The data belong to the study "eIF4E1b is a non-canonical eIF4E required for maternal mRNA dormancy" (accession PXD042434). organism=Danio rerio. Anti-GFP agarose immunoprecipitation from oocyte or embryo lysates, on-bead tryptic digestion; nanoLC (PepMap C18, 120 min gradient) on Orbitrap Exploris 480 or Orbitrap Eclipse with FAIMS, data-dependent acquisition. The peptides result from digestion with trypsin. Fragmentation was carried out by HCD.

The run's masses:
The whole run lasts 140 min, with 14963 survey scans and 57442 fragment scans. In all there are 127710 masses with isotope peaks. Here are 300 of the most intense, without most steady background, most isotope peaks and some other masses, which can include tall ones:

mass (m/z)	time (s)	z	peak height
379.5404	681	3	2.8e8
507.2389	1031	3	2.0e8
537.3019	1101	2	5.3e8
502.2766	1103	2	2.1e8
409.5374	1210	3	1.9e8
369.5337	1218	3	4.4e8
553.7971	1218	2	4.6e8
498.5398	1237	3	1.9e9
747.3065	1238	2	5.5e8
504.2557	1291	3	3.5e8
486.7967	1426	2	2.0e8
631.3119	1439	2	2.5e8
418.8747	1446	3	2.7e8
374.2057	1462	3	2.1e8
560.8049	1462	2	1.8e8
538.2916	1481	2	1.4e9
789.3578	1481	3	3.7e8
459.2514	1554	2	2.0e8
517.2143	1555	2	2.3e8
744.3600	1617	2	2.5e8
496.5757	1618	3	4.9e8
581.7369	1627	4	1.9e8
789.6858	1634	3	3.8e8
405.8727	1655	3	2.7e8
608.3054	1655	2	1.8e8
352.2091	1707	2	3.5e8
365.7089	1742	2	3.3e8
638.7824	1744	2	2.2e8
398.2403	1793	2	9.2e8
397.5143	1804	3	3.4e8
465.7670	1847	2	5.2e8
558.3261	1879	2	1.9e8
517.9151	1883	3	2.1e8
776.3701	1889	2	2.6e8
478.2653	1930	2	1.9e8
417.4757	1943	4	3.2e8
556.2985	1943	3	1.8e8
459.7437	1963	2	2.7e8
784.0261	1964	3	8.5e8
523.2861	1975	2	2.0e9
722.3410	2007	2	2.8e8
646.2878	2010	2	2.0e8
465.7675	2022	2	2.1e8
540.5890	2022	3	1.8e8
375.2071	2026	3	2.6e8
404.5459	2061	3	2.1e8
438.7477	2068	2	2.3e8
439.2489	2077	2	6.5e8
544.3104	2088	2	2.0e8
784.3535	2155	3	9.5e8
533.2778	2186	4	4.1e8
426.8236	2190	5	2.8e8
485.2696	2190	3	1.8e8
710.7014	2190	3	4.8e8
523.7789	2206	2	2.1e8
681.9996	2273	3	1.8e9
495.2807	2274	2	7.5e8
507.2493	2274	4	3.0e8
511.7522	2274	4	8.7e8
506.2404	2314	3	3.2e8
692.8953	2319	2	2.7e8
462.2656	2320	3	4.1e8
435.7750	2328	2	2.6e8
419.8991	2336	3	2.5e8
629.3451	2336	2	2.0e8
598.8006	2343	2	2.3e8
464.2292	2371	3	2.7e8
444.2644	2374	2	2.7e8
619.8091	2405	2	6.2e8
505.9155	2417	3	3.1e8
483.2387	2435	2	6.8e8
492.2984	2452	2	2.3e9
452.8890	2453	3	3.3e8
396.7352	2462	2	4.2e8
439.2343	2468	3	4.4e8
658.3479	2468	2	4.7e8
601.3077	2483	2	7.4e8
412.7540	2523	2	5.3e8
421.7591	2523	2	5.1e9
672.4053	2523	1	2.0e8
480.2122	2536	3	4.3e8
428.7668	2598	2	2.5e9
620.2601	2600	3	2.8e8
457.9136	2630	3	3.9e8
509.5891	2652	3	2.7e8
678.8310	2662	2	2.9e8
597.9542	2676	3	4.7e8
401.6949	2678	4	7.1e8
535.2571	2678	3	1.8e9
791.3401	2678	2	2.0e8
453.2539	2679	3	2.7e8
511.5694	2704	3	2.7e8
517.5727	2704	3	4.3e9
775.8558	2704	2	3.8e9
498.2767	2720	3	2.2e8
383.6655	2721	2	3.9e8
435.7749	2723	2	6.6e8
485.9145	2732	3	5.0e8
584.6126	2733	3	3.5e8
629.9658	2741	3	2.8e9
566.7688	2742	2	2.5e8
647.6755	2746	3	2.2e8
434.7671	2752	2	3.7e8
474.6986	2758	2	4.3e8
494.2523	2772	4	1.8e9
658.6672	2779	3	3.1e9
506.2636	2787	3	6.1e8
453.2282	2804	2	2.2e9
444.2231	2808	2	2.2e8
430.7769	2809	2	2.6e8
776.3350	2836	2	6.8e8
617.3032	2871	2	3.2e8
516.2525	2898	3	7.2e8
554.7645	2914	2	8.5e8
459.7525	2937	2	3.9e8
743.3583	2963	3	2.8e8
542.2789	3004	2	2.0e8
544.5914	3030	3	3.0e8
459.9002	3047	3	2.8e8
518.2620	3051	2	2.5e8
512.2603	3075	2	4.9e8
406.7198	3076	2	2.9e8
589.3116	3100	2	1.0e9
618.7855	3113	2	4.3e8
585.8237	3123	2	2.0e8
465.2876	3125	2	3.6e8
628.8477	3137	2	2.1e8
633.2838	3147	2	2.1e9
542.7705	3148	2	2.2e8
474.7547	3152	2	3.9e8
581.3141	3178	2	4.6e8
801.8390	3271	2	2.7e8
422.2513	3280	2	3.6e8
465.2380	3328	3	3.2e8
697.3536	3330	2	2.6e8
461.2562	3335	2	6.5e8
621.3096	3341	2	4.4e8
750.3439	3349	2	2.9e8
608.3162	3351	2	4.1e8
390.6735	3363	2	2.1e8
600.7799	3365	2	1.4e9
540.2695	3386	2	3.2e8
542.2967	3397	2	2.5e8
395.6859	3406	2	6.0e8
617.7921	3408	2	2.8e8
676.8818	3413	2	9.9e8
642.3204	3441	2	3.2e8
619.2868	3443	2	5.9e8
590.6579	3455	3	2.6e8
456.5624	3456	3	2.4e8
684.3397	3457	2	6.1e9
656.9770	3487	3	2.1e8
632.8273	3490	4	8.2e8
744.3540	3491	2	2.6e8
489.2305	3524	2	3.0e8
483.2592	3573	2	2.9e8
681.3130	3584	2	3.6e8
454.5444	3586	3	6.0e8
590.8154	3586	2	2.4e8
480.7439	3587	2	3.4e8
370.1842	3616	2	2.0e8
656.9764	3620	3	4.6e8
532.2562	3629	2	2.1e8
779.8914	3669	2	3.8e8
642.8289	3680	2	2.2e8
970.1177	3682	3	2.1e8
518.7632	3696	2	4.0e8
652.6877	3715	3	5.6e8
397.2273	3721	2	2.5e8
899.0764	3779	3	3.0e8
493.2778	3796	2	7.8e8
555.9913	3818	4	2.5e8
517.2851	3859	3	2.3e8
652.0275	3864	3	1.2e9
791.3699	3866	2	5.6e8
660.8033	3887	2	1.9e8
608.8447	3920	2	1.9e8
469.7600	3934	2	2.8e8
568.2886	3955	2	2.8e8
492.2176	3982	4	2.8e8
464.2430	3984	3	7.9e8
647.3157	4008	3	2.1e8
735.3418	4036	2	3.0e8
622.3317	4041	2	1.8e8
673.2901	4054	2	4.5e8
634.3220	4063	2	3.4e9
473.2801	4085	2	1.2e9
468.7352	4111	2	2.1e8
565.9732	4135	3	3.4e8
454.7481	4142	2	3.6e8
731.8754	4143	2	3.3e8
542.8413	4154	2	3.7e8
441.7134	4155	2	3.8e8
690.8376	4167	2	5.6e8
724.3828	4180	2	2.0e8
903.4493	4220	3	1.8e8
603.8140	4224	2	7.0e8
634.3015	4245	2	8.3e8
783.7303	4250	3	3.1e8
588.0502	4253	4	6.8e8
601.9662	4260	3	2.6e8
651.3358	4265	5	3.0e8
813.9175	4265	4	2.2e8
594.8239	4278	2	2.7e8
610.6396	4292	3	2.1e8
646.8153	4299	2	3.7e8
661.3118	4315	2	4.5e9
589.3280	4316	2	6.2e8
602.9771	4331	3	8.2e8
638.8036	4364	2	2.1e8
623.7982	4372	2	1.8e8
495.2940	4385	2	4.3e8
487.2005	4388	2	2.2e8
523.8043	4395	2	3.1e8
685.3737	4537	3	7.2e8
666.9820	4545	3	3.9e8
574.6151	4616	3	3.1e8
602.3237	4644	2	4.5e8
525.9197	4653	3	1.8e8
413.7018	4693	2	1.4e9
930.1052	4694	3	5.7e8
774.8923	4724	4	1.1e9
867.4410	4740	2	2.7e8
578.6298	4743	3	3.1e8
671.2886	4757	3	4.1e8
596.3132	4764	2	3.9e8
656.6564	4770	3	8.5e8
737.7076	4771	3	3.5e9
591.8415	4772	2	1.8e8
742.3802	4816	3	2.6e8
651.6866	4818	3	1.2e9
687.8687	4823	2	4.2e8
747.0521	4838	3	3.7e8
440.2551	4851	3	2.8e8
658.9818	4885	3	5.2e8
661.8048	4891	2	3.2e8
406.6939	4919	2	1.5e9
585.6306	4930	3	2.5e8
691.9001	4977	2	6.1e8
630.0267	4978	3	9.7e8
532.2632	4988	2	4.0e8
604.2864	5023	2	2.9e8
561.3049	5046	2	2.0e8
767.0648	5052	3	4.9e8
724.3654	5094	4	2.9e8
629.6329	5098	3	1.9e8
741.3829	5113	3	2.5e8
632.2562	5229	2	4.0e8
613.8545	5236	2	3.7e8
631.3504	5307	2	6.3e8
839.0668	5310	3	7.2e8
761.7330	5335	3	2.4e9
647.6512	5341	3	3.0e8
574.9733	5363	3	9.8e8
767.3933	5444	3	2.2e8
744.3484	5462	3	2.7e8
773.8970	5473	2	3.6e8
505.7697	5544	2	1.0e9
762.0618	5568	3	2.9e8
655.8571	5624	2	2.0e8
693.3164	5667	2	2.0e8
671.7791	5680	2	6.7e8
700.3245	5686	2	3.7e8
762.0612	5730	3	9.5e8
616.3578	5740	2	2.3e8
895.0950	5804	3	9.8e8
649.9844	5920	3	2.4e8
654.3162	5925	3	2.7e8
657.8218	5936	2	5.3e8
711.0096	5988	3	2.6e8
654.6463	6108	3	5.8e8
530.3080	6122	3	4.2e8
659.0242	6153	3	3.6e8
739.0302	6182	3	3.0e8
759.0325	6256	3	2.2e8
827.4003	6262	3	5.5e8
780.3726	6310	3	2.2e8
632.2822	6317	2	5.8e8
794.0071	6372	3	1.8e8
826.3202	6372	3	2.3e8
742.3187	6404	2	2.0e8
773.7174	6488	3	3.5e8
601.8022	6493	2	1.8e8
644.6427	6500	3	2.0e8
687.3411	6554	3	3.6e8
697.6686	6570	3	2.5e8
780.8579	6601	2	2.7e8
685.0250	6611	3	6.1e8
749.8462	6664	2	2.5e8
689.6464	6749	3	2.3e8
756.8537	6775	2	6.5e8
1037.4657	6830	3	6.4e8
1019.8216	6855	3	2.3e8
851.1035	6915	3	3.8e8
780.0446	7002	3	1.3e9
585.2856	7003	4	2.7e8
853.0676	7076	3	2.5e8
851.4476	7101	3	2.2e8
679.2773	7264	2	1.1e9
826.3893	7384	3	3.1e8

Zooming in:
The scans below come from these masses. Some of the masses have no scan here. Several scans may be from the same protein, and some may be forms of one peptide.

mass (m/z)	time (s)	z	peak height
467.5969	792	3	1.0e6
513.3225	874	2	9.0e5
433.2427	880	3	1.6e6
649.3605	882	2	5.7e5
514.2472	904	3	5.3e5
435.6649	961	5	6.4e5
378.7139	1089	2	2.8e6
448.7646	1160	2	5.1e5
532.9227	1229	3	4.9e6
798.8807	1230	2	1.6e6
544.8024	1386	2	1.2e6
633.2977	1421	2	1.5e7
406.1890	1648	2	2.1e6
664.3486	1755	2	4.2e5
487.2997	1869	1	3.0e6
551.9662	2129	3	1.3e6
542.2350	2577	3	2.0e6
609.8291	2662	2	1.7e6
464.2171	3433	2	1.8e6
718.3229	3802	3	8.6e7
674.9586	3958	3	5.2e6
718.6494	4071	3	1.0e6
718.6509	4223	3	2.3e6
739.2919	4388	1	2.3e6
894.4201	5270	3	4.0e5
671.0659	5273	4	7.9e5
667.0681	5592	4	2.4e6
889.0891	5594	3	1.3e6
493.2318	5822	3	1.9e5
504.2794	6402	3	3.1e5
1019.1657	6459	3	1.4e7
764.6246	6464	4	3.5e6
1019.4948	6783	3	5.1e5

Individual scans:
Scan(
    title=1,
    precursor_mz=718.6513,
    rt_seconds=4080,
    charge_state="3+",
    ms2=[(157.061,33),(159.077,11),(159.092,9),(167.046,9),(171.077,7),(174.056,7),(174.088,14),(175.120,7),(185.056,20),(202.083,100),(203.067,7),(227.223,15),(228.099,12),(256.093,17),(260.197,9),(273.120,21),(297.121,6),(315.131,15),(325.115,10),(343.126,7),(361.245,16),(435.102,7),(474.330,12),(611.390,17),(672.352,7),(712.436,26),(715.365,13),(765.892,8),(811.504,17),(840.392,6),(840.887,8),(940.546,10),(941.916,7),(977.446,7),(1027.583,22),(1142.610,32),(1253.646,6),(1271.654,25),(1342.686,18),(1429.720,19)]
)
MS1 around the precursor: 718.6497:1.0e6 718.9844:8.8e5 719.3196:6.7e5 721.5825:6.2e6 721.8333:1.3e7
Best candidate: SNASDC[+45.9877]TSAEDSQ[+0.9840]VTHLTLK
How sure: 90%
Peak identities: 159.077 AS internal, 174.088 a2, 185.056 b2-17, 202.083 b2, 203.067 SD internal, 256.093 b3-17, 260.197 y2, 273.120 b3, 343.126 b4-17, 361.245 y3, 474.330 y4, 611.390 y5, 712.436 y6, 715.365 y13^2, 765.892 y14^2, 811.504 y7, 840.392 y15^2, 840.887 y15^2 M+1, 940.546 y8, 1027.583 y9, 1142.610 y10, 1253.646 y11-18, 1271.654 y11, 1342.686 y12, 1429.720 y13

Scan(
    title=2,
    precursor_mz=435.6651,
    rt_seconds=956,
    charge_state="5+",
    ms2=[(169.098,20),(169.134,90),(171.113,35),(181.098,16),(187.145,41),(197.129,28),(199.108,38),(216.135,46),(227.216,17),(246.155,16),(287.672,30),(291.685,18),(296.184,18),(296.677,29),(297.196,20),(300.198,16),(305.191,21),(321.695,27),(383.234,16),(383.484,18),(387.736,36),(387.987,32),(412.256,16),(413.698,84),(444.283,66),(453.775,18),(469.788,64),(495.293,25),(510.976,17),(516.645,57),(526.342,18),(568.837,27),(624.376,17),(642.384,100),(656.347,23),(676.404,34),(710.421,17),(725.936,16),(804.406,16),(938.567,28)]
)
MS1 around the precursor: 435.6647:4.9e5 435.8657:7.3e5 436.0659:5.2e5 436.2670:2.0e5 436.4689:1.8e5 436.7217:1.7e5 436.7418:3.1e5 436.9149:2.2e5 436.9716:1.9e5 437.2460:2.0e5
Best candidate: KKPATTPVSKPTPAKPTPTVK
How sure: 90%
Peak identities: 305.191 b6-18^2, 321.695 y6^2, 412.256 b8^2, 444.283 y4, 469.788 y9^2, 495.293 PTPAK internal, 516.645 y15^3, 526.342 b5, 568.837 y11^2, 624.376 y6-18, 642.384 y6, 676.404 y13^2, 725.936 y14^2, 938.567 y9

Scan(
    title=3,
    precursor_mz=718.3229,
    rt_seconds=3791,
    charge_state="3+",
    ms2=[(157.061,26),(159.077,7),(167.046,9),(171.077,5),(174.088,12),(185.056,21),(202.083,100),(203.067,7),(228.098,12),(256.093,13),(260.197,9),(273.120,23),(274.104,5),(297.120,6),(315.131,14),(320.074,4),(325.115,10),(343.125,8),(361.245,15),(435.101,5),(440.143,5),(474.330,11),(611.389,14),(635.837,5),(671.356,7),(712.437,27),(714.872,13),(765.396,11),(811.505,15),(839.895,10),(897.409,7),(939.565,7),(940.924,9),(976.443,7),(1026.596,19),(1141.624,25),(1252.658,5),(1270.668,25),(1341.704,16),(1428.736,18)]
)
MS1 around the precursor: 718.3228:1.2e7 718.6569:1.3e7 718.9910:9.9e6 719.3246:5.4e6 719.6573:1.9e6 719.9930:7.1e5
Relative to scan 1, the neutral mass is about 0.99 Da lighter. Recurring here: scan 1's b2, b3, y2, y3, y4, y5, y6 and y7. Shifted by that mass: that scan's y8 to 939.565, y9 to 1026.596, y10 to 1141.624, y11 to 1270.668, y12 to 1341.704.
Best candidate: SNASDC[+45.9877]TSAEDSQVTHLTLK
How sure: 90%
Peak identities: 159.077 AS internal, 174.088 a2, 185.056 b2-17, 202.083 b2, 203.067 SD internal, 256.093 b3-17, 260.197 y2, 273.120 b3, 274.104 ASD internal, 343.125 b4-17, 361.245 y3, 474.330 y4, 611.389 y5, 635.837 y11^2, 671.356 y12^2, 712.437 y6, 714.872 y13^2, 765.396 y14^2, 811.505 y7, 839.895 y15^2, 897.409 y16^2, 939.565 y8, 940.924 y17^2, 976.443 y18^2, 1026.596 y9, 1141.624 y10, 1252.658 y11-18, 1270.668 y11, 1341.704 y12, 1428.736 y13

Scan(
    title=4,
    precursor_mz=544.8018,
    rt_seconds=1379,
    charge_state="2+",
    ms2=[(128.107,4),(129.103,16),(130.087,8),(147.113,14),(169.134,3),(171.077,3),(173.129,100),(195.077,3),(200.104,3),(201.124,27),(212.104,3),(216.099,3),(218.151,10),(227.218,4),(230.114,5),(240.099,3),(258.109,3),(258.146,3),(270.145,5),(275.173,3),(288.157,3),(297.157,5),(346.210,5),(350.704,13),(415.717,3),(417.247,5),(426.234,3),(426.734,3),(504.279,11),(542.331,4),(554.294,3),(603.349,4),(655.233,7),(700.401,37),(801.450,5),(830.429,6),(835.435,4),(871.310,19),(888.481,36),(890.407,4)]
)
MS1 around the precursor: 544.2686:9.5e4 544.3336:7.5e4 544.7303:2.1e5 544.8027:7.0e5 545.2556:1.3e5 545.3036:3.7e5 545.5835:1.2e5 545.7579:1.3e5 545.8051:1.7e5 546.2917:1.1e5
Best candidate: TVSTPVSAAQK
How sure: 99%
Peak identities: 129.103 y1-18, 130.087 y1-17, 147.113 y1, 173.129 a2, 200.104 AQ internal, 201.124 b2, 212.104 SAA-18 internal, 230.114 SAA internal, 258.146 y2-17, 270.145 b3-18, 275.173 y2, 288.157 b3, 346.210 y3, 350.704 y7^2, 417.247 y4, 426.234 PVSAA internal, 504.279 y5, 554.294 PVSAAQ internal, 603.349 y6, 700.401 y7, 801.450 y8, 888.481 y9

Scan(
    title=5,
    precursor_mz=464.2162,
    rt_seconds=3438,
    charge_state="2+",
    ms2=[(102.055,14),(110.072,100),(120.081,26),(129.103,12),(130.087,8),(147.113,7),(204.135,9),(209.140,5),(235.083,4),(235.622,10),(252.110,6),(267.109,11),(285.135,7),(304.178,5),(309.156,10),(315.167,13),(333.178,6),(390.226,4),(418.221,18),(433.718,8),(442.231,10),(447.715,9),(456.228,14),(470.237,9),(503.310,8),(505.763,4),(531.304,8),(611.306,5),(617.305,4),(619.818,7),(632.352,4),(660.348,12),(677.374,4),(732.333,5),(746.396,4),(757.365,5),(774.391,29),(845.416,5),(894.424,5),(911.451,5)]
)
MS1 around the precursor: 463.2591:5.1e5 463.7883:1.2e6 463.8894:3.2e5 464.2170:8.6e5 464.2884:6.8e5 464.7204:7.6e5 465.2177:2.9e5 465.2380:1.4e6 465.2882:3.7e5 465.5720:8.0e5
Best candidate: no confident match
Part of the spectrum fits: RFNLENHVLDFHEGK (4+), giving 147.113 y1, 204.135 y2, 304.178 b2, 333.178 y3, 418.221 b3, 470.237 y4, 531.304 b4, 617.305 y5, 660.348 b5, 732.333 y6, 774.391 b6, 845.416 y7, 911.451 b7

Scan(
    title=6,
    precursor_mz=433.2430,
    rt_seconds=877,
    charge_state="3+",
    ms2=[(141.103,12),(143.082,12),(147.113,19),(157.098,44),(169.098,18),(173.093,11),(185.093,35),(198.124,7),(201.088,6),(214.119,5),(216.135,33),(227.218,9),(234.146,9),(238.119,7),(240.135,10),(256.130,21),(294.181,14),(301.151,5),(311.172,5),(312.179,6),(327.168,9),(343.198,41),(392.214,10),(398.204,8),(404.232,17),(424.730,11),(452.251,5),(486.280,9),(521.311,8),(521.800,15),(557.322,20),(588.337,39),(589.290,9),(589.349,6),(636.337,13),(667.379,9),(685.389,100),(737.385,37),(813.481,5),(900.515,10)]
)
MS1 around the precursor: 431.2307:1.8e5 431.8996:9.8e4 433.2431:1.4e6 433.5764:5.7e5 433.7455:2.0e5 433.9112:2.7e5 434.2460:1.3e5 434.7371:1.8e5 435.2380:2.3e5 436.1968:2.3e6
Best candidate: SPAAASKPPVSASK
How sure: 99%
Peak identities: 141.103 PA-28 internal, 143.082 AA internal, 147.113 y1, 157.098 a2, 169.098 PA internal, 185.093 b2, 214.119 AAA internal, 216.135 y2-18, 234.146 y2, 238.119 b3-18, 240.135 PAA internal, 256.130 b3, 294.181 PPV internal, 301.151 AAAS internal, 311.172 PAAA internal, 327.168 b4, 343.198 y7^2, 392.214 y4, 398.204 b5, 404.232 y13^3, 452.251 PPVSA internal, 486.280 y10^2, 521.800 y11^2, 557.322 y12^2, 588.337 y6, 667.379 y7-18, 685.389 y7, 813.481 y8, 900.515 y9

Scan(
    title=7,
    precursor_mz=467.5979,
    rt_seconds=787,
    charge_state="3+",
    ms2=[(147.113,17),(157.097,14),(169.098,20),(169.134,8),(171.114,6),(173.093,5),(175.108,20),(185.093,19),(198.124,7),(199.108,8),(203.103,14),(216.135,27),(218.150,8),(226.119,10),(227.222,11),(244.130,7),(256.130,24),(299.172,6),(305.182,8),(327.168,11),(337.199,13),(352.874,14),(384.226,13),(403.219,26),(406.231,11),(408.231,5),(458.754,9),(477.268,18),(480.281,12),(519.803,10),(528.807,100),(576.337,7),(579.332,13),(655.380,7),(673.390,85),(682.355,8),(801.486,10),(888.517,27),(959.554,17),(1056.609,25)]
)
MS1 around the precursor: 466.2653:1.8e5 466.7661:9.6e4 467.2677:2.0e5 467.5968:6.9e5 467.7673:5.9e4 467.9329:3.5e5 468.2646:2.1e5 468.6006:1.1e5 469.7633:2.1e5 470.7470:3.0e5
Best candidate: AATTPASKPVATSAK
How sure: 99%
Peak identities: 147.113 y1, 169.098 PA internal, 171.114 VA internal, 173.093 AT internal, 175.108 TT-28 internal, 185.093 TT-18 internal, 199.108 TP internal, 203.103 TT internal, 216.135 a3, 218.150 y2, 226.119 b3-18, 244.130 b3, 256.130 PAS internal, 305.182 y3, 327.168 b4-18, 337.199 y7^2, 384.226 PASK internal, 406.231 y4, 477.268 y5, 480.281 y10^2, 519.803 y11-18^2, 528.807 y11^2, 576.337 y6, 579.332 y12^2, 655.380 y7-18, 673.390 y7, 801.486 y8, 888.517 y9, 959.554 y10, 1056.609 y11

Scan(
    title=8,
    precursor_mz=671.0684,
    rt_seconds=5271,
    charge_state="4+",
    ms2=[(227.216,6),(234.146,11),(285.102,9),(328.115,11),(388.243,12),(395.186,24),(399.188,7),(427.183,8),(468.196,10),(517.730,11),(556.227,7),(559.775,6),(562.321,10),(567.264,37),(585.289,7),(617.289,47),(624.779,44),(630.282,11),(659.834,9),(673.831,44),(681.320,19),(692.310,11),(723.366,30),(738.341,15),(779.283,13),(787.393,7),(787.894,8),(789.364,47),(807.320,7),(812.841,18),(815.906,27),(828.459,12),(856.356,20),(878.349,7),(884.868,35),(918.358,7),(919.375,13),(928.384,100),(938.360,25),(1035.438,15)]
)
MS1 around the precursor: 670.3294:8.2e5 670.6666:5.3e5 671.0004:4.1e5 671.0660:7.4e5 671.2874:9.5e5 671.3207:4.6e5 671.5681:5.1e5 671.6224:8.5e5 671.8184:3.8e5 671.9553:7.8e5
Best candidate: HM[+15.9949]LVEGAQVHDLVQGLC[+45.9877]PDDVESK
How sure: 90%
Peak identities: 234.146 y2, 285.102 b2, 328.115 PDD internal, 395.186 y7^2, 427.183 PDDV internal, 556.227 PDDVE internal, 559.775 b10^2, 617.289 b11^2, 673.831 b12^2, 692.310 y6, 723.366 b13^2, 787.393 b14^2, 787.894 b14^2 M+1, 789.364 y7, 815.906 b15^2, 938.360 y8

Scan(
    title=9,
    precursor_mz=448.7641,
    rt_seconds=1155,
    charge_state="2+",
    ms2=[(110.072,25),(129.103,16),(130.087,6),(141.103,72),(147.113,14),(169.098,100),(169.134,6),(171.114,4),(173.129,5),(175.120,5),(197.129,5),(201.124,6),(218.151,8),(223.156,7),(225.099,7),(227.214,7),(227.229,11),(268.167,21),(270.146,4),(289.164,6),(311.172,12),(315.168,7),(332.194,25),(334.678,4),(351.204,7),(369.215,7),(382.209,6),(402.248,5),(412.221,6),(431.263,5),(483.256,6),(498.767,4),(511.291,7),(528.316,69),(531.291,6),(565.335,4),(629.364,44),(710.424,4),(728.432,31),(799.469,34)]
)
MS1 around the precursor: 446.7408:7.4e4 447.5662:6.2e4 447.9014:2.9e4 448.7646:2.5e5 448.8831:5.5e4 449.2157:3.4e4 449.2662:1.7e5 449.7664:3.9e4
Best candidate: PAVTPVNAK
How sure: 99%
Peak identities: 129.103 y1-18, 130.087 y1-17, 141.103 a2, 147.113 y1, 169.098 b2, 169.134 PV-28 internal, 171.114 AV internal, 197.129 PV internal, 201.124 y2-17, 218.151 y2, 268.167 b3, 311.172 PVN internal, 315.168 y3-17, 332.194 y3, 351.204 b4-18, 369.215 b4, 382.209 PVNA internal, 412.221 TPVN internal, 431.263 y4, 511.291 y5-17, 528.316 y5, 565.335 b6, 629.364 y6, 710.424 y7-18, 728.432 y7, 799.469 y8

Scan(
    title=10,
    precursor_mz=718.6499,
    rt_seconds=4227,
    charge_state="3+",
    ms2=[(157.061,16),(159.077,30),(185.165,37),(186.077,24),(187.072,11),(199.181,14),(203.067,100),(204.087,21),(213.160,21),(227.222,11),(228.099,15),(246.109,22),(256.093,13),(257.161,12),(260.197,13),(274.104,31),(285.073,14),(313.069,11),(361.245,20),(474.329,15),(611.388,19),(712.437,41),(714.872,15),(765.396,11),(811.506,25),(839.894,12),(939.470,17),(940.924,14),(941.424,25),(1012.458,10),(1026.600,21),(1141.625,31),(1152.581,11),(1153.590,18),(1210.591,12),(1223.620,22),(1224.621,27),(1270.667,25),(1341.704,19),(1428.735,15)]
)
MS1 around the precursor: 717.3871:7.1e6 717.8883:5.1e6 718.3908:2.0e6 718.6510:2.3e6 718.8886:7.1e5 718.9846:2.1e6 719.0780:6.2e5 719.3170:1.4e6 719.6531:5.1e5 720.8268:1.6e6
Same precursor as scan 1, but 2 min later. A modification may sit on another residue here, which would move the fragments between the two sites. Recurring here: that scan's y2, y3, y4, y5, y6 and y7.
Best candidate: SN[+0.9840]ASDC[+45.9877]TSAEDSQVTHLTLK
How sure: 90%
Peak identities: 159.077 AS internal, 187.072 N[+0.9840]A internal, 203.067 b2, 246.109 a3, 256.093 b3-18, 260.197 y2, 274.104 b3, 361.245 y3, 474.329 y4, 611.388 y5, 712.437 y6, 714.872 y13^2, 765.396 y14^2, 811.506 y7, 839.894 y15^2, 940.924 y17^2, 941.424 y17^2 M+1, 1026.600 y9, 1141.625 y10, 1270.667 y11, 1341.704 y12, 1428.735 y13

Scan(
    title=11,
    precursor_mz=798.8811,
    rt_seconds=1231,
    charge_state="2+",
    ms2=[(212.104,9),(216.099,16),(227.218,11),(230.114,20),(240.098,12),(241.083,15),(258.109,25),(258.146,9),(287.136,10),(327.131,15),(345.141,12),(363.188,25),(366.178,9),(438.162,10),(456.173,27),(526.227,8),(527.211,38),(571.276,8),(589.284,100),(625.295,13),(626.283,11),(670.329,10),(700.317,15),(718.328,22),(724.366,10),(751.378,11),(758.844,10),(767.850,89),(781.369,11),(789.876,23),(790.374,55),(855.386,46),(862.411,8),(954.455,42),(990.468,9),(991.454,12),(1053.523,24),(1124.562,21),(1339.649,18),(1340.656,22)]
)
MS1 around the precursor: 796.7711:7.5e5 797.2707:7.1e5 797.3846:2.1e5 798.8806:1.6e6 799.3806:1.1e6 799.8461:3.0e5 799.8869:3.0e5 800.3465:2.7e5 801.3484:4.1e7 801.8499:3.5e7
Best candidate: QESQAVVHEPESEK
How sure: 99%
Peak identities: 216.099 SQ internal, 230.114 a2, 240.098 b2-18, 241.083 b2-17, 258.109 b2, 258.146 y2-18, 287.136 SQA internal, 327.131 b3-18, 345.141 b3, 363.188 y3, 366.178 VHE internal, 456.173 b4-17, 526.227 b5-18, 527.211 b5-17, 571.276 y5-18, 589.284 y5, 625.295 b6-18, 626.283 b6-17, 670.329 y12^2, 700.317 y6-18, 718.328 y6, 724.366 b7-18, 789.876 p-18^2, 790.374 p-17^2, 855.386 y7, 862.411 b8-17, 954.455 y8, 990.468 b9-18, 991.454 b9-17, 1053.523 y9, 1124.562 y10, 1339.649 y12, 1340.656 y12 M+1

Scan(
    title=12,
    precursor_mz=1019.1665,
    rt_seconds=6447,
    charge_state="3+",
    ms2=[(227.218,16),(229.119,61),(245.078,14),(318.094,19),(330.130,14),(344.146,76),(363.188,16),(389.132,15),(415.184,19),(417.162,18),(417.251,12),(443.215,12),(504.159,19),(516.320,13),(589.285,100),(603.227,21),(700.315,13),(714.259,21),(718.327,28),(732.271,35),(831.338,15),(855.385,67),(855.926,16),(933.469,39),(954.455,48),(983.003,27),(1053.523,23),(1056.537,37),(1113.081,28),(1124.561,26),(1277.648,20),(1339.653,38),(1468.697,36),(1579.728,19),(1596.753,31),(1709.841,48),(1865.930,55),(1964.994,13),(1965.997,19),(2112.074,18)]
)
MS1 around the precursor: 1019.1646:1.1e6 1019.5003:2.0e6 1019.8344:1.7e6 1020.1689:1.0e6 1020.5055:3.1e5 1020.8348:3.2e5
Against scan 11, this peptide measures about 1458.73 Da heavier. Shared peaks include scan 11's y3, y5, y6, y7, y8, y9, y10 and y12.
Best candidate: VEDASDDVIFVGVLQESQAVVHEPESEK
How sure: 99%
Peak identities: 229.119 b2, 245.078 ED internal, 318.094 SDD internal, 330.130 DDV internal, 344.146 b3, 363.188 y3, 389.132 DASD internal, 415.184 b4, 417.162 SDDV internal, 417.251 IFVG internal, 443.215 DDVI internal, 589.285 y5, 700.315 y6-18, 714.259 b7-18, 718.327 y6, 732.271 b7, 831.338 b8, 855.385 y7, 933.469 y17^2, 954.455 y8, 983.003 y18^2, 1053.523 y9, 1056.537 y19^2, 1113.081 y20^2, 1124.561 y10, 1277.648 y23^2, 1339.653 y12, 1468.697 y13, 1579.728 y14-17, 1596.753 y14, 1709.841 y15, 1865.930 y17, 1964.994 y18, 1965.997 y18 M+1, 2112.074 y19

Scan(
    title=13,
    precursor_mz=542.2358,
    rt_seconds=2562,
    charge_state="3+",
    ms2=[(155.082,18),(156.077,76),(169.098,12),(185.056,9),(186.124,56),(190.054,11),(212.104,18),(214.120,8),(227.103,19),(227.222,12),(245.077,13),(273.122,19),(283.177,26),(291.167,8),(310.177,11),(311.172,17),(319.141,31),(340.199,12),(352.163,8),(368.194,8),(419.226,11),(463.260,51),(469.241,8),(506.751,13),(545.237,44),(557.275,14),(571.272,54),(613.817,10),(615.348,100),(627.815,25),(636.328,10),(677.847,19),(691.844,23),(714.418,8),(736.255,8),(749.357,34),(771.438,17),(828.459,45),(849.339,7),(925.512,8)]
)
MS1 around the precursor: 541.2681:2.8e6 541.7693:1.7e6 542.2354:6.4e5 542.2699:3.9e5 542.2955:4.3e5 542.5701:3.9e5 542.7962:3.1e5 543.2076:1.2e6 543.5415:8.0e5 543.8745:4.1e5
Best candidate: NVEQHDDELPEYH
How sure: 65%
Peak identities: 156.077 y1, 186.124 a2, 214.120 b2, 273.122 y4^2, 319.141 y2, 545.237 y4

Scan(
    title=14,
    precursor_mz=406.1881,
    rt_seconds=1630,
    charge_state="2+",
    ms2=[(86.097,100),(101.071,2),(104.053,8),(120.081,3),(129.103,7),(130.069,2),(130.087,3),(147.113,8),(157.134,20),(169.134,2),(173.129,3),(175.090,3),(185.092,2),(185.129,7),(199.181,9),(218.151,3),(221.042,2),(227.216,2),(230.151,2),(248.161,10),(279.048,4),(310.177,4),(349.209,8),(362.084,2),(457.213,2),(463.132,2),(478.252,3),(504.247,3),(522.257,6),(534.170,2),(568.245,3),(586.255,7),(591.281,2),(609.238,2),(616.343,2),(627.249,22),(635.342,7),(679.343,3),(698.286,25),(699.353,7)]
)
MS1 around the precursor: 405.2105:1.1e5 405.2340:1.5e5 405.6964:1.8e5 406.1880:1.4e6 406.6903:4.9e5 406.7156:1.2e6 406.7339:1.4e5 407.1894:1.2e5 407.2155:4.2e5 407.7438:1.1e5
Best candidate: LAC[+45.9877]ETTK
How sure: 90%
Peak identities: 86.097 imm(L/I), 129.103 y1-18, 130.087 y1-17, 147.113 y1, 157.134 a2, 185.129 b2, 221.042 AC[+45.9877] internal, 230.151 y2-18, 248.161 y2, 279.048 C[+45.9877]E internal, 349.209 y3, 478.252 y4, 609.238 y5-18, 627.249 y5, 698.286 y6

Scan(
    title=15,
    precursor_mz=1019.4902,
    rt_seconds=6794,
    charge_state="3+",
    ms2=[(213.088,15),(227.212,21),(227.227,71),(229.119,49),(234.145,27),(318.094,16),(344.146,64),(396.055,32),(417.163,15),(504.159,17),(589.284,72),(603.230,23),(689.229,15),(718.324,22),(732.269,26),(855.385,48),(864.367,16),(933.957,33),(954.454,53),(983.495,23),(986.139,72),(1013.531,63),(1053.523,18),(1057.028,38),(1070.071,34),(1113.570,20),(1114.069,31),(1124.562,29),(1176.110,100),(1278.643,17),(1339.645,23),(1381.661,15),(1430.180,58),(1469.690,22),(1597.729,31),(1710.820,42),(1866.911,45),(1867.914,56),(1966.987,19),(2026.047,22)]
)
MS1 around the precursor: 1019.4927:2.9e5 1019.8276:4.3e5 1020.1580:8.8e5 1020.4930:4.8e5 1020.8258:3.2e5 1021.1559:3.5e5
Compared with scan 12, the neutral mass is about 0.97 Da heavier. Shared peaks include that scan's b7, y5, y6, y7, y8, y9, y10 and y12. Shifted by that mass, divided by the ion's charge: that scan's y14 to 1597.729, y15 to 1710.820, y17 to 1866.911, y17^2 to 933.957, y18^2 to 983.495.
Best candidate: VEDASDDVIFVGVLQ[+0.9840]ESQAVVHEPESEK
How sure: 65%
Competing matches: VEDASDDVIFVGVLQESQ[+0.9840]AVVHEPESEK (25%)
Peak identities (top candidate): 229.119 b2, 318.094 SDD internal, 344.146 b3, 417.163 SDDV internal, 589.284 y5, 718.324 y6, 732.269 b7, 855.385 y7, 933.957 y17^2, 954.454 y8, 983.495 y18^2, 1053.523 y9, 1057.028 y19^2, 1113.570 y20^2, 1114.069 y20^2 M+1, 1124.562 y10, 1339.645 y12, 1597.729 y14, 1710.820 y15, 1866.911 y17, 1867.914 y17 M+1

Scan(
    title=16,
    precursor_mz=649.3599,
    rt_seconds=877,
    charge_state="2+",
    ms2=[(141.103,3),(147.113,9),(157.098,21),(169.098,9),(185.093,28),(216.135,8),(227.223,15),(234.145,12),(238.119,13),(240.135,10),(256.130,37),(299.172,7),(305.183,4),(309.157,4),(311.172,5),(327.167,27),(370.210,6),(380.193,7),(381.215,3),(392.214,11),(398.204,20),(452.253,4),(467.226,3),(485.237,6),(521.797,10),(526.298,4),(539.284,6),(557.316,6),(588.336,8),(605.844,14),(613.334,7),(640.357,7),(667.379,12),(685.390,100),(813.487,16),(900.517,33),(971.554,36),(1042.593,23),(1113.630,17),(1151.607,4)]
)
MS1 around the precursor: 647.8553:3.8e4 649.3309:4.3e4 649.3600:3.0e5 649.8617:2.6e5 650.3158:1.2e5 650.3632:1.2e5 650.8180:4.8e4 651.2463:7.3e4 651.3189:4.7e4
The same neutral mass as scan 6, in a different charge state and at about the same time. The peaks in common include that scan's y2, y4, y6, y7, y8, y9, y11^2 and y12^2.
Best candidate: SPAAASKPPVSASK
How sure: 99%
Peak identities: 141.103 PA-28 internal, 147.113 y1, 157.098 a2, 169.098 PA internal, 185.093 b2, 216.135 y2-18, 234.145 y2, 238.119 b3-18, 240.135 PAA internal, 256.130 b3, 299.172 a4, 305.183 y3, 309.157 b4-18, 311.172 PAAA internal, 327.167 b4, 370.210 a5, 380.193 b5-18, 381.215 PPVS internal, 392.214 y4, 398.204 b5, 452.253 PPVSA internal, 467.226 b6-18, 485.237 b6, 521.797 y11^2, 526.298 PAAASK internal, 539.284 PPVSAS internal, 557.316 y12^2, 588.336 y6, 605.844 y13^2, 613.334 b7, 640.357 p-18^2, 667.379 y7-18, 685.390 y7, 813.487 y8, 900.517 y9, 971.554 y10, 1042.593 y11, 1113.630 y12, 1151.607 b13

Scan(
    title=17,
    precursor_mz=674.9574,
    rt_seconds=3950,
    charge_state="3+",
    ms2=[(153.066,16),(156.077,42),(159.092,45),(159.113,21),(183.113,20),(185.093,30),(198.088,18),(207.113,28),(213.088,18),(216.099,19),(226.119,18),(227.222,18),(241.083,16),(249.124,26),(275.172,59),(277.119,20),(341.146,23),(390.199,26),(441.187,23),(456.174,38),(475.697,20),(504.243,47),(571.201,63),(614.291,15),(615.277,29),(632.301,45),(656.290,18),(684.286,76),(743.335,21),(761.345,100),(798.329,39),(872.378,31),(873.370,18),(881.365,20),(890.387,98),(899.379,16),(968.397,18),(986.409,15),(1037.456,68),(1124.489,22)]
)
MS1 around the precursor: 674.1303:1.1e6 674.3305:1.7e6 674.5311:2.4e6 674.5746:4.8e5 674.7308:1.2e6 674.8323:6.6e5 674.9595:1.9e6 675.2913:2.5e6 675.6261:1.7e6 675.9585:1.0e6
Best candidate: DPQDDLNTSFEEQNDGAK
How sure: 95%
Competing matches: PDQDDLNTSFEEQNDGAK (5%)
Peak identities (top candidate): 185.093 a2, 198.088 NT-18 internal, 213.088 b2, 216.099 NT internal, 226.119 PQ internal, 249.124 FE-28 internal, 275.172 y3, 277.119 FE internal, 341.146 b3, 390.199 y4, 456.174 b4, 504.243 y5, 571.201 b5, 614.291 y6-18, 615.277 y6-17, 632.301 y6, 656.290 a6, 684.286 b6, 743.335 y7-18, 761.345 y7, 798.329 b7, 872.378 y8-18, 881.365 b8-18, 890.387 y8, 899.379 b8, 968.397 b9-18, 986.409 b9, 1037.456 y9, 1124.489 y10

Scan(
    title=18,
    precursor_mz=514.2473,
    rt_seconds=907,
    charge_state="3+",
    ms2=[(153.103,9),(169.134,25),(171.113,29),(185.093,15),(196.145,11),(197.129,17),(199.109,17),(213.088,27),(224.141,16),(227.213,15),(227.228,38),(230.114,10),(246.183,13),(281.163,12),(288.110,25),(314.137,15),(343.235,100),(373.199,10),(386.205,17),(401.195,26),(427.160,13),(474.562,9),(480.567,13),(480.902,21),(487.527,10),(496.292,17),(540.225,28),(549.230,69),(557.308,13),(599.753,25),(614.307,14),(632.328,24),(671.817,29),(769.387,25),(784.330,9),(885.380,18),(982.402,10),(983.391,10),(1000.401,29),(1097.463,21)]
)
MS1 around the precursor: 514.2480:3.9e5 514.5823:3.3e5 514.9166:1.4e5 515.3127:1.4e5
Best candidate: TPDTTQQHSSDPVK
How sure: 90%
Peak identities: 171.113 a2, 199.109 b2, 246.183 y2, 314.137 b3, 343.235 y3, 427.160 HSSD internal, 480.567 y13^3, 480.902 y13^3 M+1, 599.753 b11^2, 614.307 y11^2, 632.328 y6, 671.817 y12^2, 769.387 y7

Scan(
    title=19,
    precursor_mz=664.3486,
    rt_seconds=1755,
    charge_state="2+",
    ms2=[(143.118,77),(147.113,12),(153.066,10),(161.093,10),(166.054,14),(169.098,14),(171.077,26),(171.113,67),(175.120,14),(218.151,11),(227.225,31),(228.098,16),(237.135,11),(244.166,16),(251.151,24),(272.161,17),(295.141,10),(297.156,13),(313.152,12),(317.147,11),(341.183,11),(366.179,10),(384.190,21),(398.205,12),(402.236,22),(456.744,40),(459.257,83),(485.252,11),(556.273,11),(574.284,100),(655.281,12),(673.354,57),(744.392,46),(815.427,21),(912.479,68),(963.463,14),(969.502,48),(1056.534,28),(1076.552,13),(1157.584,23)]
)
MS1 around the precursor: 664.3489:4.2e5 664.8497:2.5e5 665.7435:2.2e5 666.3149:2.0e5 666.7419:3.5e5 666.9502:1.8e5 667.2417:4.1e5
Best candidate: AVTSGPAAVN[+0.9840]GPSAK
How sure: 99%
Peak identities: 143.118 a2, 147.113 y1, 169.098 PA internal, 171.113 b2, 218.151 y2, 244.166 a3, 272.161 b3, 297.156 GPAA internal, 313.152 SGPA internal, 341.183 b4-18, 398.205 b5-18, 402.236 y4, 456.744 y10^2, 459.257 y5, 485.252 y11^2, 556.273 y6-18, 574.284 y6, 673.354 y7, 744.392 y8, 815.427 y9, 912.479 y10, 969.502 y11, 1056.534 y12, 1157.584 y13

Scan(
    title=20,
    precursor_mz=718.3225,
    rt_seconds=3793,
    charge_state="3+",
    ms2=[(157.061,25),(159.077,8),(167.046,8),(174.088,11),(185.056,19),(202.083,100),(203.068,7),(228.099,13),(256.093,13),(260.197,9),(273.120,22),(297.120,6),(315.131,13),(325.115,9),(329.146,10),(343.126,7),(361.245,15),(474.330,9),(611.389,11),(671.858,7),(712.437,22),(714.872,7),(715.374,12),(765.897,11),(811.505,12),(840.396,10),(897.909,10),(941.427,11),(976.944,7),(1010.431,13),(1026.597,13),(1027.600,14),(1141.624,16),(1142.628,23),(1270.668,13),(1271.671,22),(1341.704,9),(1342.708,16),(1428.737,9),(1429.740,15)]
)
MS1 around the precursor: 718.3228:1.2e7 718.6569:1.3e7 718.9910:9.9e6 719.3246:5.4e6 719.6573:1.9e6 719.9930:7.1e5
The same precursor as scan 3 and at about the same time. Recurring here: that scan's y6, y7, y9, y10, y11, y12, y13 and y13^2.
Best candidate: SNASDC[+45.9877]TSAEDSQVTHLTLK
How sure: 90%
Peak identities: 159.077 AS internal, 174.088 a2, 185.056 b2-17, 202.083 b2, 203.068 SD internal, 256.093 b3-17, 260.197 y2, 273.120 b3, 343.126 b4-17, 361.245 y3, 474.330 y4, 611.389 y5, 712.437 y6, 714.872 y13^2, 715.374 y13^2 M+1, 811.505 y7, 1026.597 y9, 1027.600 y9 M+1, 1141.624 y10, 1270.668 y11, 1341.704 y12, 1428.737 y13

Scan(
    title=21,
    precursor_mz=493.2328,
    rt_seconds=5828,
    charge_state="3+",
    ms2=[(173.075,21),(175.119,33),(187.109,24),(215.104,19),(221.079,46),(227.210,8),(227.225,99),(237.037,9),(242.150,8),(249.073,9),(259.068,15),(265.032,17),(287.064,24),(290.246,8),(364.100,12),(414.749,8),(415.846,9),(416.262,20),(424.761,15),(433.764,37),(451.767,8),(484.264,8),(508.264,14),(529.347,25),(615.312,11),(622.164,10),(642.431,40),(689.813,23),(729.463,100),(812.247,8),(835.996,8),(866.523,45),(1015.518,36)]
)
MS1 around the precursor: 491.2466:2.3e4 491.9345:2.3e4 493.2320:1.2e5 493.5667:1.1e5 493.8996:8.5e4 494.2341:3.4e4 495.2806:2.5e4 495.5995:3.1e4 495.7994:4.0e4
Best candidate: VC[+45.9877]DVC[+45.9877]HSLLLQR
How sure: 90%
Peak identities: 175.119 y1, 187.109 DV-28 internal, 215.104 DV internal, 221.079 a2, 237.037 C[+45.9877]D-28 internal, 242.150 LQ internal, 249.073 b2, 259.068 C[+45.9877]H-28 internal, 265.032 C[+45.9877]D internal, 287.064 C[+45.9877]H internal, 364.100 b3, 416.262 y3, 424.761 y7-18^2, 433.764 y7^2, 508.264 y8^2, 529.347 y4, 615.312 y10^2, 642.431 y5, 689.813 y11^2, 729.463 y6, 866.523 y7, 1015.518 y8

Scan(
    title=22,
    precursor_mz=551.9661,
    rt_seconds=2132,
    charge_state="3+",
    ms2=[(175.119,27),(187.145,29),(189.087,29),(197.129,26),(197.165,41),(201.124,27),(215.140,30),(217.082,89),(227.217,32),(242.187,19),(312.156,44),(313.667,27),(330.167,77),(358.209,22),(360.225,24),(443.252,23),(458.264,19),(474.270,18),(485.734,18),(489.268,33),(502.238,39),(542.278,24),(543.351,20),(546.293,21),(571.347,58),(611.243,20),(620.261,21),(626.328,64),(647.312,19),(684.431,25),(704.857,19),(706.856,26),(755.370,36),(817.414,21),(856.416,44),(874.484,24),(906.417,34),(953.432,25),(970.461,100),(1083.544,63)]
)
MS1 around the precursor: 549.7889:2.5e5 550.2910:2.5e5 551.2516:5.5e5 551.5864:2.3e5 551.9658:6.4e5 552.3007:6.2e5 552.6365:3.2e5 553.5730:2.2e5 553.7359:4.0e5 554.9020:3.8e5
Best candidate: KLSEIINTEHENVK
How sure: 99%
Peak identities: 189.087 SE-28 internal, 201.124 LS internal, 217.082 SE internal, 242.187 b2, 312.156 LSE-18 internal, 313.667 y5^2, 330.167 LSE internal, 360.225 y3, 443.252 LSEI internal, 458.264 b4, 485.734 y8^2, 489.268 y4, 542.278 y9^2, 543.351 a5, 546.293 p-17^3, 571.347 b5, 626.328 y5, 684.431 b6, 704.857 b12^2, 706.856 y12^2, 755.370 y6, 856.416 y7, 953.432 y8-17, 970.461 y8, 1083.544 y9

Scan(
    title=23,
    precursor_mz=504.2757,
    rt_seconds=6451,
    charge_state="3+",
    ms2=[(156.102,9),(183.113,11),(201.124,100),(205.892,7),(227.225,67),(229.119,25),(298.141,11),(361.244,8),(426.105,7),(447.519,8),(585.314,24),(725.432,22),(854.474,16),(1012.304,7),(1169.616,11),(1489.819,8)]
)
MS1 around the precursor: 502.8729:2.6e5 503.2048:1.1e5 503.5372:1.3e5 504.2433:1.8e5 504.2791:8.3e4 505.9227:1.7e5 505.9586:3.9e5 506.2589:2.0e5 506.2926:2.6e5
Best candidate: DLIDSLEHNLTLK
How sure: 90%
Peak identities: 201.124 a2, 229.119 b2, 361.244 y3, 585.314 y10^2, 725.432 y6, 854.474 y7, 1169.616 y10

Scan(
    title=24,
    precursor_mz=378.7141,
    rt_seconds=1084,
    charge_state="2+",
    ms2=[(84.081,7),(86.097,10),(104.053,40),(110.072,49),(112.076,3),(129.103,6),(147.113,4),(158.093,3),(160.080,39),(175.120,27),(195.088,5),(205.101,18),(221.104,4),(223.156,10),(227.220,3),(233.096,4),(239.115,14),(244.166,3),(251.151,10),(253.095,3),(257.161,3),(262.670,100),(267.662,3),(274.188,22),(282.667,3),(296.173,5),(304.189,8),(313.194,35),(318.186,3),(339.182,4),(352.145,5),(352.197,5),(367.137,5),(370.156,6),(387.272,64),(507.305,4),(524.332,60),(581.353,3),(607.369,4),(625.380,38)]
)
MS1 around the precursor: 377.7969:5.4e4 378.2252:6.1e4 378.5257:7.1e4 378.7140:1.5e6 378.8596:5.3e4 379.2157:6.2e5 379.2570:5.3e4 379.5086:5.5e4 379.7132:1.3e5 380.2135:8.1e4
Best candidate: unidentified

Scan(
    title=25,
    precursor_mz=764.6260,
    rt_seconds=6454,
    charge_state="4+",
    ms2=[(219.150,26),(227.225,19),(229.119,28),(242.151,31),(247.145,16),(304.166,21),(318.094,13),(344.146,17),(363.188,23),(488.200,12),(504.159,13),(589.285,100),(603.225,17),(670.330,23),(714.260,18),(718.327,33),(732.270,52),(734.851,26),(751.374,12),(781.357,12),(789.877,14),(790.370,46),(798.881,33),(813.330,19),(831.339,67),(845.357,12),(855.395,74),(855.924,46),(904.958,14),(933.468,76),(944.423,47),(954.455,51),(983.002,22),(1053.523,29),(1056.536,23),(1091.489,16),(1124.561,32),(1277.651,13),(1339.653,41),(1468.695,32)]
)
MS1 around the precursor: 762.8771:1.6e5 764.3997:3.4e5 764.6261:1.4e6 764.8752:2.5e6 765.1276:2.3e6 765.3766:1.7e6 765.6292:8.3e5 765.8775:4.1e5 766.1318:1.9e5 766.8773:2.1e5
The same neutral mass as scan 12, at another charge and at about the same time. Shared peaks include that scan's y9, y10, y12, y13, y17^2, y18^2, y19^2 and y23^2.
Best candidate: VEDASDDVIFVGVLQESQAVVHEPESEK
How sure: 99%
Peak identities: 219.150 FV-28 internal, 229.119 b2, 242.151 LQ internal, 247.145 FV internal, 304.166 FVG internal, 318.094 SDD internal, 344.146 b3, 363.188 y3, 589.285 y5, 670.330 y12^2, 714.260 b7-18, 718.327 y6, 732.270 b7, 734.851 y13^2, 789.877 y14-18^2, 790.370 y14-17^2, 798.881 y14^2, 813.330 b8-18, 831.339 b8, 855.395 y7, 904.958 y16^2, 933.468 y17^2, 944.423 b9, 954.455 y8, 983.002 y18^2, 1053.523 y9, 1056.536 y19^2, 1091.489 b10, 1124.561 y10, 1277.651 y23^2, 1339.653 y12, 1468.695 y13

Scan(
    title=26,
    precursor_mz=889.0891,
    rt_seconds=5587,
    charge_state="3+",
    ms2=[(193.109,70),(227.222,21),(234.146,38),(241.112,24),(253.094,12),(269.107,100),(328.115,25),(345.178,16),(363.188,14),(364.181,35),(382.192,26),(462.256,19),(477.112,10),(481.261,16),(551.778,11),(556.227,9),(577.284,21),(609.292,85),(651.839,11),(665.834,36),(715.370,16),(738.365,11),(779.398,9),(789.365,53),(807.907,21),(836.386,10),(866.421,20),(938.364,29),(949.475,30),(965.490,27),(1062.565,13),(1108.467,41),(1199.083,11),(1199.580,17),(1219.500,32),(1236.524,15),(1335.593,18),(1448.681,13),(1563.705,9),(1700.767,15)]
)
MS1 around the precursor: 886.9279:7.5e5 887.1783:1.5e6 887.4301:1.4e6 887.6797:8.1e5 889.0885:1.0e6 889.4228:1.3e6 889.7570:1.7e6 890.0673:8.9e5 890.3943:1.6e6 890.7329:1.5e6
Compared with scan 8, this peptide measures about 16.00 Da lighter. The peaks in common include scan 8's y2, y7 and y8. Shifted by that mass, divided by the ion's charge: scan 8's b2 to 269.107, b10^2 to 551.778, b11^2 to 609.292, b12^2 to 665.834, b13^2 to 715.370.
Best candidate: HMLVEGAQVHDLVQGLC[+45.9877]PDDVESK
How sure: 90%
Peak identities: 234.146 y2, 241.112 a2, 253.094 HD internal, 269.107 b2, 328.115 PDD internal, 345.178 y3-18, 363.188 y3, 364.181 b3-18, 382.192 b3, 462.256 y4, 477.112 C[+45.9877]PDD internal, 481.261 b4, 551.778 b10^2, 556.227 PDDVE internal, 577.284 y5, 609.292 b11^2, 665.834 b12^2, 715.370 b13^2, 738.365 b7, 779.398 b14^2, 789.365 y7, 807.907 b15^2, 866.421 b8, 938.364 y8, 965.490 b9, 1108.467 y10, 1199.083 y22^2, 1199.580 y22^2 M+1, 1219.500 y11-17, 1236.524 y11, 1335.593 y12, 1448.681 y13, 1563.705 y14, 1700.767 y15

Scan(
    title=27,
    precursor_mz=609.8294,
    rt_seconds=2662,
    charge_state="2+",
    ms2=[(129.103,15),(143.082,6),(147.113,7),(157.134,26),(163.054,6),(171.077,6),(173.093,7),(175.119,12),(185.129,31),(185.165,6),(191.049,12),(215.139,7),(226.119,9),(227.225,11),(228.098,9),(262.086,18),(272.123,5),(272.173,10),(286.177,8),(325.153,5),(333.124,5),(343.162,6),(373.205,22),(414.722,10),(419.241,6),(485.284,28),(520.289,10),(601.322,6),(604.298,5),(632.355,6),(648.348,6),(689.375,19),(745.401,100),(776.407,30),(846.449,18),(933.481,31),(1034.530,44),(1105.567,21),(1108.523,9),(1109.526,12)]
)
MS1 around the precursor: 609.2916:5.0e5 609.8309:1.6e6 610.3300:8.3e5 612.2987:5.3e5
Best candidate: IATSTPQTFPR
How sure: 99%
Peak identities: 157.134 a2, 173.093 AT internal, 175.119 y1, 185.129 b2, 226.119 PQ internal, 272.173 y2, 286.177 b3, 414.722 y7-18^2, 419.241 y3, 520.289 y4, 601.322 p-17^2, 648.348 y5, 745.401 y6, 846.449 y7, 933.481 y8, 1034.530 y9, 1105.567 y10

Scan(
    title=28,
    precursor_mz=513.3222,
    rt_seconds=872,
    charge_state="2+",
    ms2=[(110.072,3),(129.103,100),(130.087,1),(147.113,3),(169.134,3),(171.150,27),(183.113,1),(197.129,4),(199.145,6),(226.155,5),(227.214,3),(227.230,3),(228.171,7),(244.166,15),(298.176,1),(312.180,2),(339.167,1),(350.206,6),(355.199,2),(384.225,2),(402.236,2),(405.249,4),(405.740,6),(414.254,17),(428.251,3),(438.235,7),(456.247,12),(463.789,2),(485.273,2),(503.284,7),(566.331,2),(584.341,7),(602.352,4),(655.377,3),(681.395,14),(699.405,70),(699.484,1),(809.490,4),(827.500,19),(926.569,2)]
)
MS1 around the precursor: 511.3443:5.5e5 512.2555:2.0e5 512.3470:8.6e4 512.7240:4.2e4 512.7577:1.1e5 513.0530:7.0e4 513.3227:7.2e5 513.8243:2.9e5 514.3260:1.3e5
Best candidate: VVKPVTGTPK
How sure: 99%
Peak identities: 129.103 y1-18, 130.087 y1-17, 147.113 y1, 169.134 PV-28 internal, 171.150 a2, 197.129 PV internal, 199.145 b2, 226.155 y2-18, 228.171 VK internal, 244.166 y2, 298.176 PVT internal, 350.206 y7^2, 355.199 PVTG internal, 384.225 y4-18, 402.236 y4, 405.249 y8-18^2, 405.740 y8-17^2, 414.254 y8^2, 456.247 PVTGT internal, 463.789 y9^2, 485.273 y5-18, 503.284 y5, 584.341 y6-18, 602.352 y6, 681.395 y7-18, 699.405 y7, 809.490 y8-18, 827.500 y8, 926.569 y9

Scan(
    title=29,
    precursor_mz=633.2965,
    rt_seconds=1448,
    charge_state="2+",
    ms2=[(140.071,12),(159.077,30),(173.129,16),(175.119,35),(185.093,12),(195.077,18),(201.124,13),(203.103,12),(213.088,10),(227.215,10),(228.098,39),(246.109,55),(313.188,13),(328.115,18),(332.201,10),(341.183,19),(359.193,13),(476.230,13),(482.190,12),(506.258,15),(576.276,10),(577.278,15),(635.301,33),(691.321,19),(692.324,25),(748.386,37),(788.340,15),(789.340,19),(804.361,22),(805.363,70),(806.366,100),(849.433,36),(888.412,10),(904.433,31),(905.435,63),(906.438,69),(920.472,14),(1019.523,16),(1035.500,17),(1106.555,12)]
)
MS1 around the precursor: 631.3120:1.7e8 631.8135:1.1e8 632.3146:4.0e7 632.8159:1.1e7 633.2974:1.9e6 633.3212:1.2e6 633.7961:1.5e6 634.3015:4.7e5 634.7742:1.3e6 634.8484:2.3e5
Best candidate: ETDATLENSASK
How sure: 99%
Peak identities: 203.103 a2, 213.088 b2-18, 328.115 b3-18, 506.258 y5, 635.301 y6, 748.386 y7, 849.433 y8, 920.472 y9, 1035.500 y10

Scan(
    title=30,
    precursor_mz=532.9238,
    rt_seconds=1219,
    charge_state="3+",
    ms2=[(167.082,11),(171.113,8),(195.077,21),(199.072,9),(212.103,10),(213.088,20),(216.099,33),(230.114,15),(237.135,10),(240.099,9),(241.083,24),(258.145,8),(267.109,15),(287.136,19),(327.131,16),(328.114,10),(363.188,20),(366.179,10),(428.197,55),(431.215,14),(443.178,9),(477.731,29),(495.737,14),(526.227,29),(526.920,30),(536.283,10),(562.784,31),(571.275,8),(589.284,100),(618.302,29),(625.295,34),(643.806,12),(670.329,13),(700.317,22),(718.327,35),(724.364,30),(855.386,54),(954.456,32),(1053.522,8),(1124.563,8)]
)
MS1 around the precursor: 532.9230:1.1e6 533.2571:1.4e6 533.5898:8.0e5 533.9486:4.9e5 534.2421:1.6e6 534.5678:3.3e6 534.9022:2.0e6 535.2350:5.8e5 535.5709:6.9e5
Same neutral mass as scan 11, at another charge and at about the same time. Recurring here: scan 11's y3, y5, y6, y7, y8, y9, y10 and y12^2.
Best candidate: QESQAVVHEPESEK
How sure: 99%
Peak identities: 171.113 AV internal, 216.099 SQ internal, 230.114 a2, 237.135 VH internal, 240.099 b2-18, 241.083 b2-17, 258.145 y2-18, 267.109 HE internal, 287.136 SQA internal, 327.131 b3-18, 328.114 b3-17, 363.188 y3, 366.179 VHE internal, 428.197 y7^2, 431.215 b8-18^2, 443.178 EPES internal, 477.731 y8^2, 495.737 b9-18^2, 526.227 b5-18, 526.920 p-18^3, 562.784 y10^2, 571.275 y5-18, 589.284 y5, 618.302 y11-17^2, 625.295 b6-18, 670.329 y12^2, 700.317 y6-18, 718.327 y6, 724.364 b7-18, 855.386 y7, 954.456 y8, 1053.522 y9, 1124.563 y10

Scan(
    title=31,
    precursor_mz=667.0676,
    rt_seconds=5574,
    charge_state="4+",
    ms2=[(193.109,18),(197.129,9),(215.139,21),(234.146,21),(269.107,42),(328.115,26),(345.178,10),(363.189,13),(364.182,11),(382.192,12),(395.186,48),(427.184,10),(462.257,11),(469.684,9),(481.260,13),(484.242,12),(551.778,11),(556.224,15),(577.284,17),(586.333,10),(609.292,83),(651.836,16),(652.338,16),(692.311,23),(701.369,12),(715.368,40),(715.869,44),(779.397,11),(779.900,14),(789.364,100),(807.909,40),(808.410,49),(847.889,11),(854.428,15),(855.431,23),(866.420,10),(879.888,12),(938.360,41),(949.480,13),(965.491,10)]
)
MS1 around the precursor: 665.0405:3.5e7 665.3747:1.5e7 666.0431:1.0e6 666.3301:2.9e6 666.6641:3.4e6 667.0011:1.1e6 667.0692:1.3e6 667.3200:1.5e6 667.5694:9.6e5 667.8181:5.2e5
Same neutral mass as scan 26, at another charge and at about the same time. Recurring here: that scan's b14^2, b15^2, y2, y3, y4, y5, y7 and y8.
Best candidate: HMLVEGAQVHDLVQGLC[+45.9877]PDDVESK
How sure: 90%
Peak identities: 234.146 y2, 269.107 b2, 328.115 PDD internal, 345.178 y3-18, 363.189 y3, 364.182 b3-18, 382.192 b3, 395.186 y7^2, 427.184 PDDV internal, 462.257 y4, 469.684 y8^2, 481.260 b4, 551.778 b10^2, 556.224 PDDVE internal, 577.284 y5, 609.292 b11^2, 692.311 y6, 715.368 b13^2, 715.869 b13^2 M+1, 779.397 b14^2, 779.900 b14^2 M+1, 789.364 y7, 807.909 b15^2, 808.410 b15^2 M+1, 866.420 b8, 938.360 y8, 965.491 b9

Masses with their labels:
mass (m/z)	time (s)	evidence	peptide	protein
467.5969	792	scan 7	AATTPASKPVATSAK	nolc1
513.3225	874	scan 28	VVKPVTGTPK	nolc1
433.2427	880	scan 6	SPAAASKPPVSASK	nolc1
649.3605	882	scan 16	SPAAASKPPVSASK	nolc1
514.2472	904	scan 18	TPDTTQQHSSDPVK	rufy1
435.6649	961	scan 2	KKPATTPVSKPTPAKPTPTVK	nolc1
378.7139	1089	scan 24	unknown	-
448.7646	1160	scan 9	PAVTPVNAK	nolc1
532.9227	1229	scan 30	QESQAVVHEPESEK	tdrd6
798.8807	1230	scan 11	QESQAVVHEPESEK	tdrd6
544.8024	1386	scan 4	TVSTPVSAAQK	nolc1
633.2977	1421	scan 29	ETDATLENSASK	tdrd6
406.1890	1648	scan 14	LAC[+45.9877]ETTK	si:ch211-1a19.3
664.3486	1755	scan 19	AVTSGPAAVN[+0.9840]GPSAK	nolc1
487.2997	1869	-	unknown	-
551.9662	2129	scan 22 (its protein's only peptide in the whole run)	KLSEIINTEHENVK	gpd1l (rests on one peptide)
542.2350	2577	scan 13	NVEQHDDELPEYH (uncertain)	si:ch211-1a19.3, if the peptide is right
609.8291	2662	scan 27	IATSTPQTFPR	nolc1
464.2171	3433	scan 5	unknown	-
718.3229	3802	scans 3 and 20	SNASDC[+45.9877]TSAEDSQVTHLTLK	tdrd6
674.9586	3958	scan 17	DPQDDLNTSFEEQNDGAK	tdrd6
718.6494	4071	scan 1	SNASDC[+45.9877]TSAEDSQ[+0.9840]VTHLTLK	tdrd6
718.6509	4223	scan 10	SN[+0.9840]ASDC[+45.9877]TSAEDSQVTHLTLK	tdrd6
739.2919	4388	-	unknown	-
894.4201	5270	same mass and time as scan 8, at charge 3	HM[+15.9949]LVEGAQVHDLVQGLC[+45.9877]PDDVESK	tdrd6
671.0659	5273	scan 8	HM[+15.9949]LVEGAQVHDLVQGLC[+45.9877]PDDVESK	tdrd6
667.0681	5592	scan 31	HMLVEGAQVHDLVQGLC[+45.9877]PDDVESK	tdrd6
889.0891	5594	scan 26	HMLVEGAQVHDLVQGLC[+45.9877]PDDVESK	tdrd6
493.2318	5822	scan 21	VC[+45.9877]DVC[+45.9877]HSLLLQR	rufy1
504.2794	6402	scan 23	DLIDSLEHNLTLK	si:ch211-1a19.3
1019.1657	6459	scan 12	VEDASDDVIFVGVLQESQAVVHEPESEK	tdrd6
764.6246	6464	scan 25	VEDASDDVIFVGVLQESQAVVHEPESEK	tdrd6
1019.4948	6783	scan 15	VEDASDDVIFVGVLQ[+0.9840]ESQAVVHEPESEK (site uncertain)	tdrd6

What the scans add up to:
- Scans 1, 3, 8, 10, 11, 12, 15, 17, 20, 25, 26, 29, 30 and 31: 6 peptides of Tudor domain-containing 6 (tdrd6, F1R237). These scans cover residues 1870-1881, 1942-1983 and 2066-2113 of its 2117 residues.
- Scans 2, 4, 6, 7, 9, 16, 19, 27 and 28: 8 peptides of Nucleolar and coiled-body phosphoprotein 1 isoform X2 (nolc1, A0AB32T3A9). These scans cover residues 65-79, 183-203, 583-603, 627-641, 716-729, 761-769 and 907-917 of its 1001 residues.
- Scans 14 and 23: 2 peptides of Rho GTPase-activating protein gacN (si:ch211-1a19.3, A0A0R4IVF2). These scans cover residues 141-153 and 179-185 of its 239 residues. Scan 13 may belong here too.
- Scans 18 and 21: 2 peptides of RUN and FYVE domain-containing 1 (rufy1, E7FE23). These scans cover residues 77-90 and 681-692 of its 697 residues.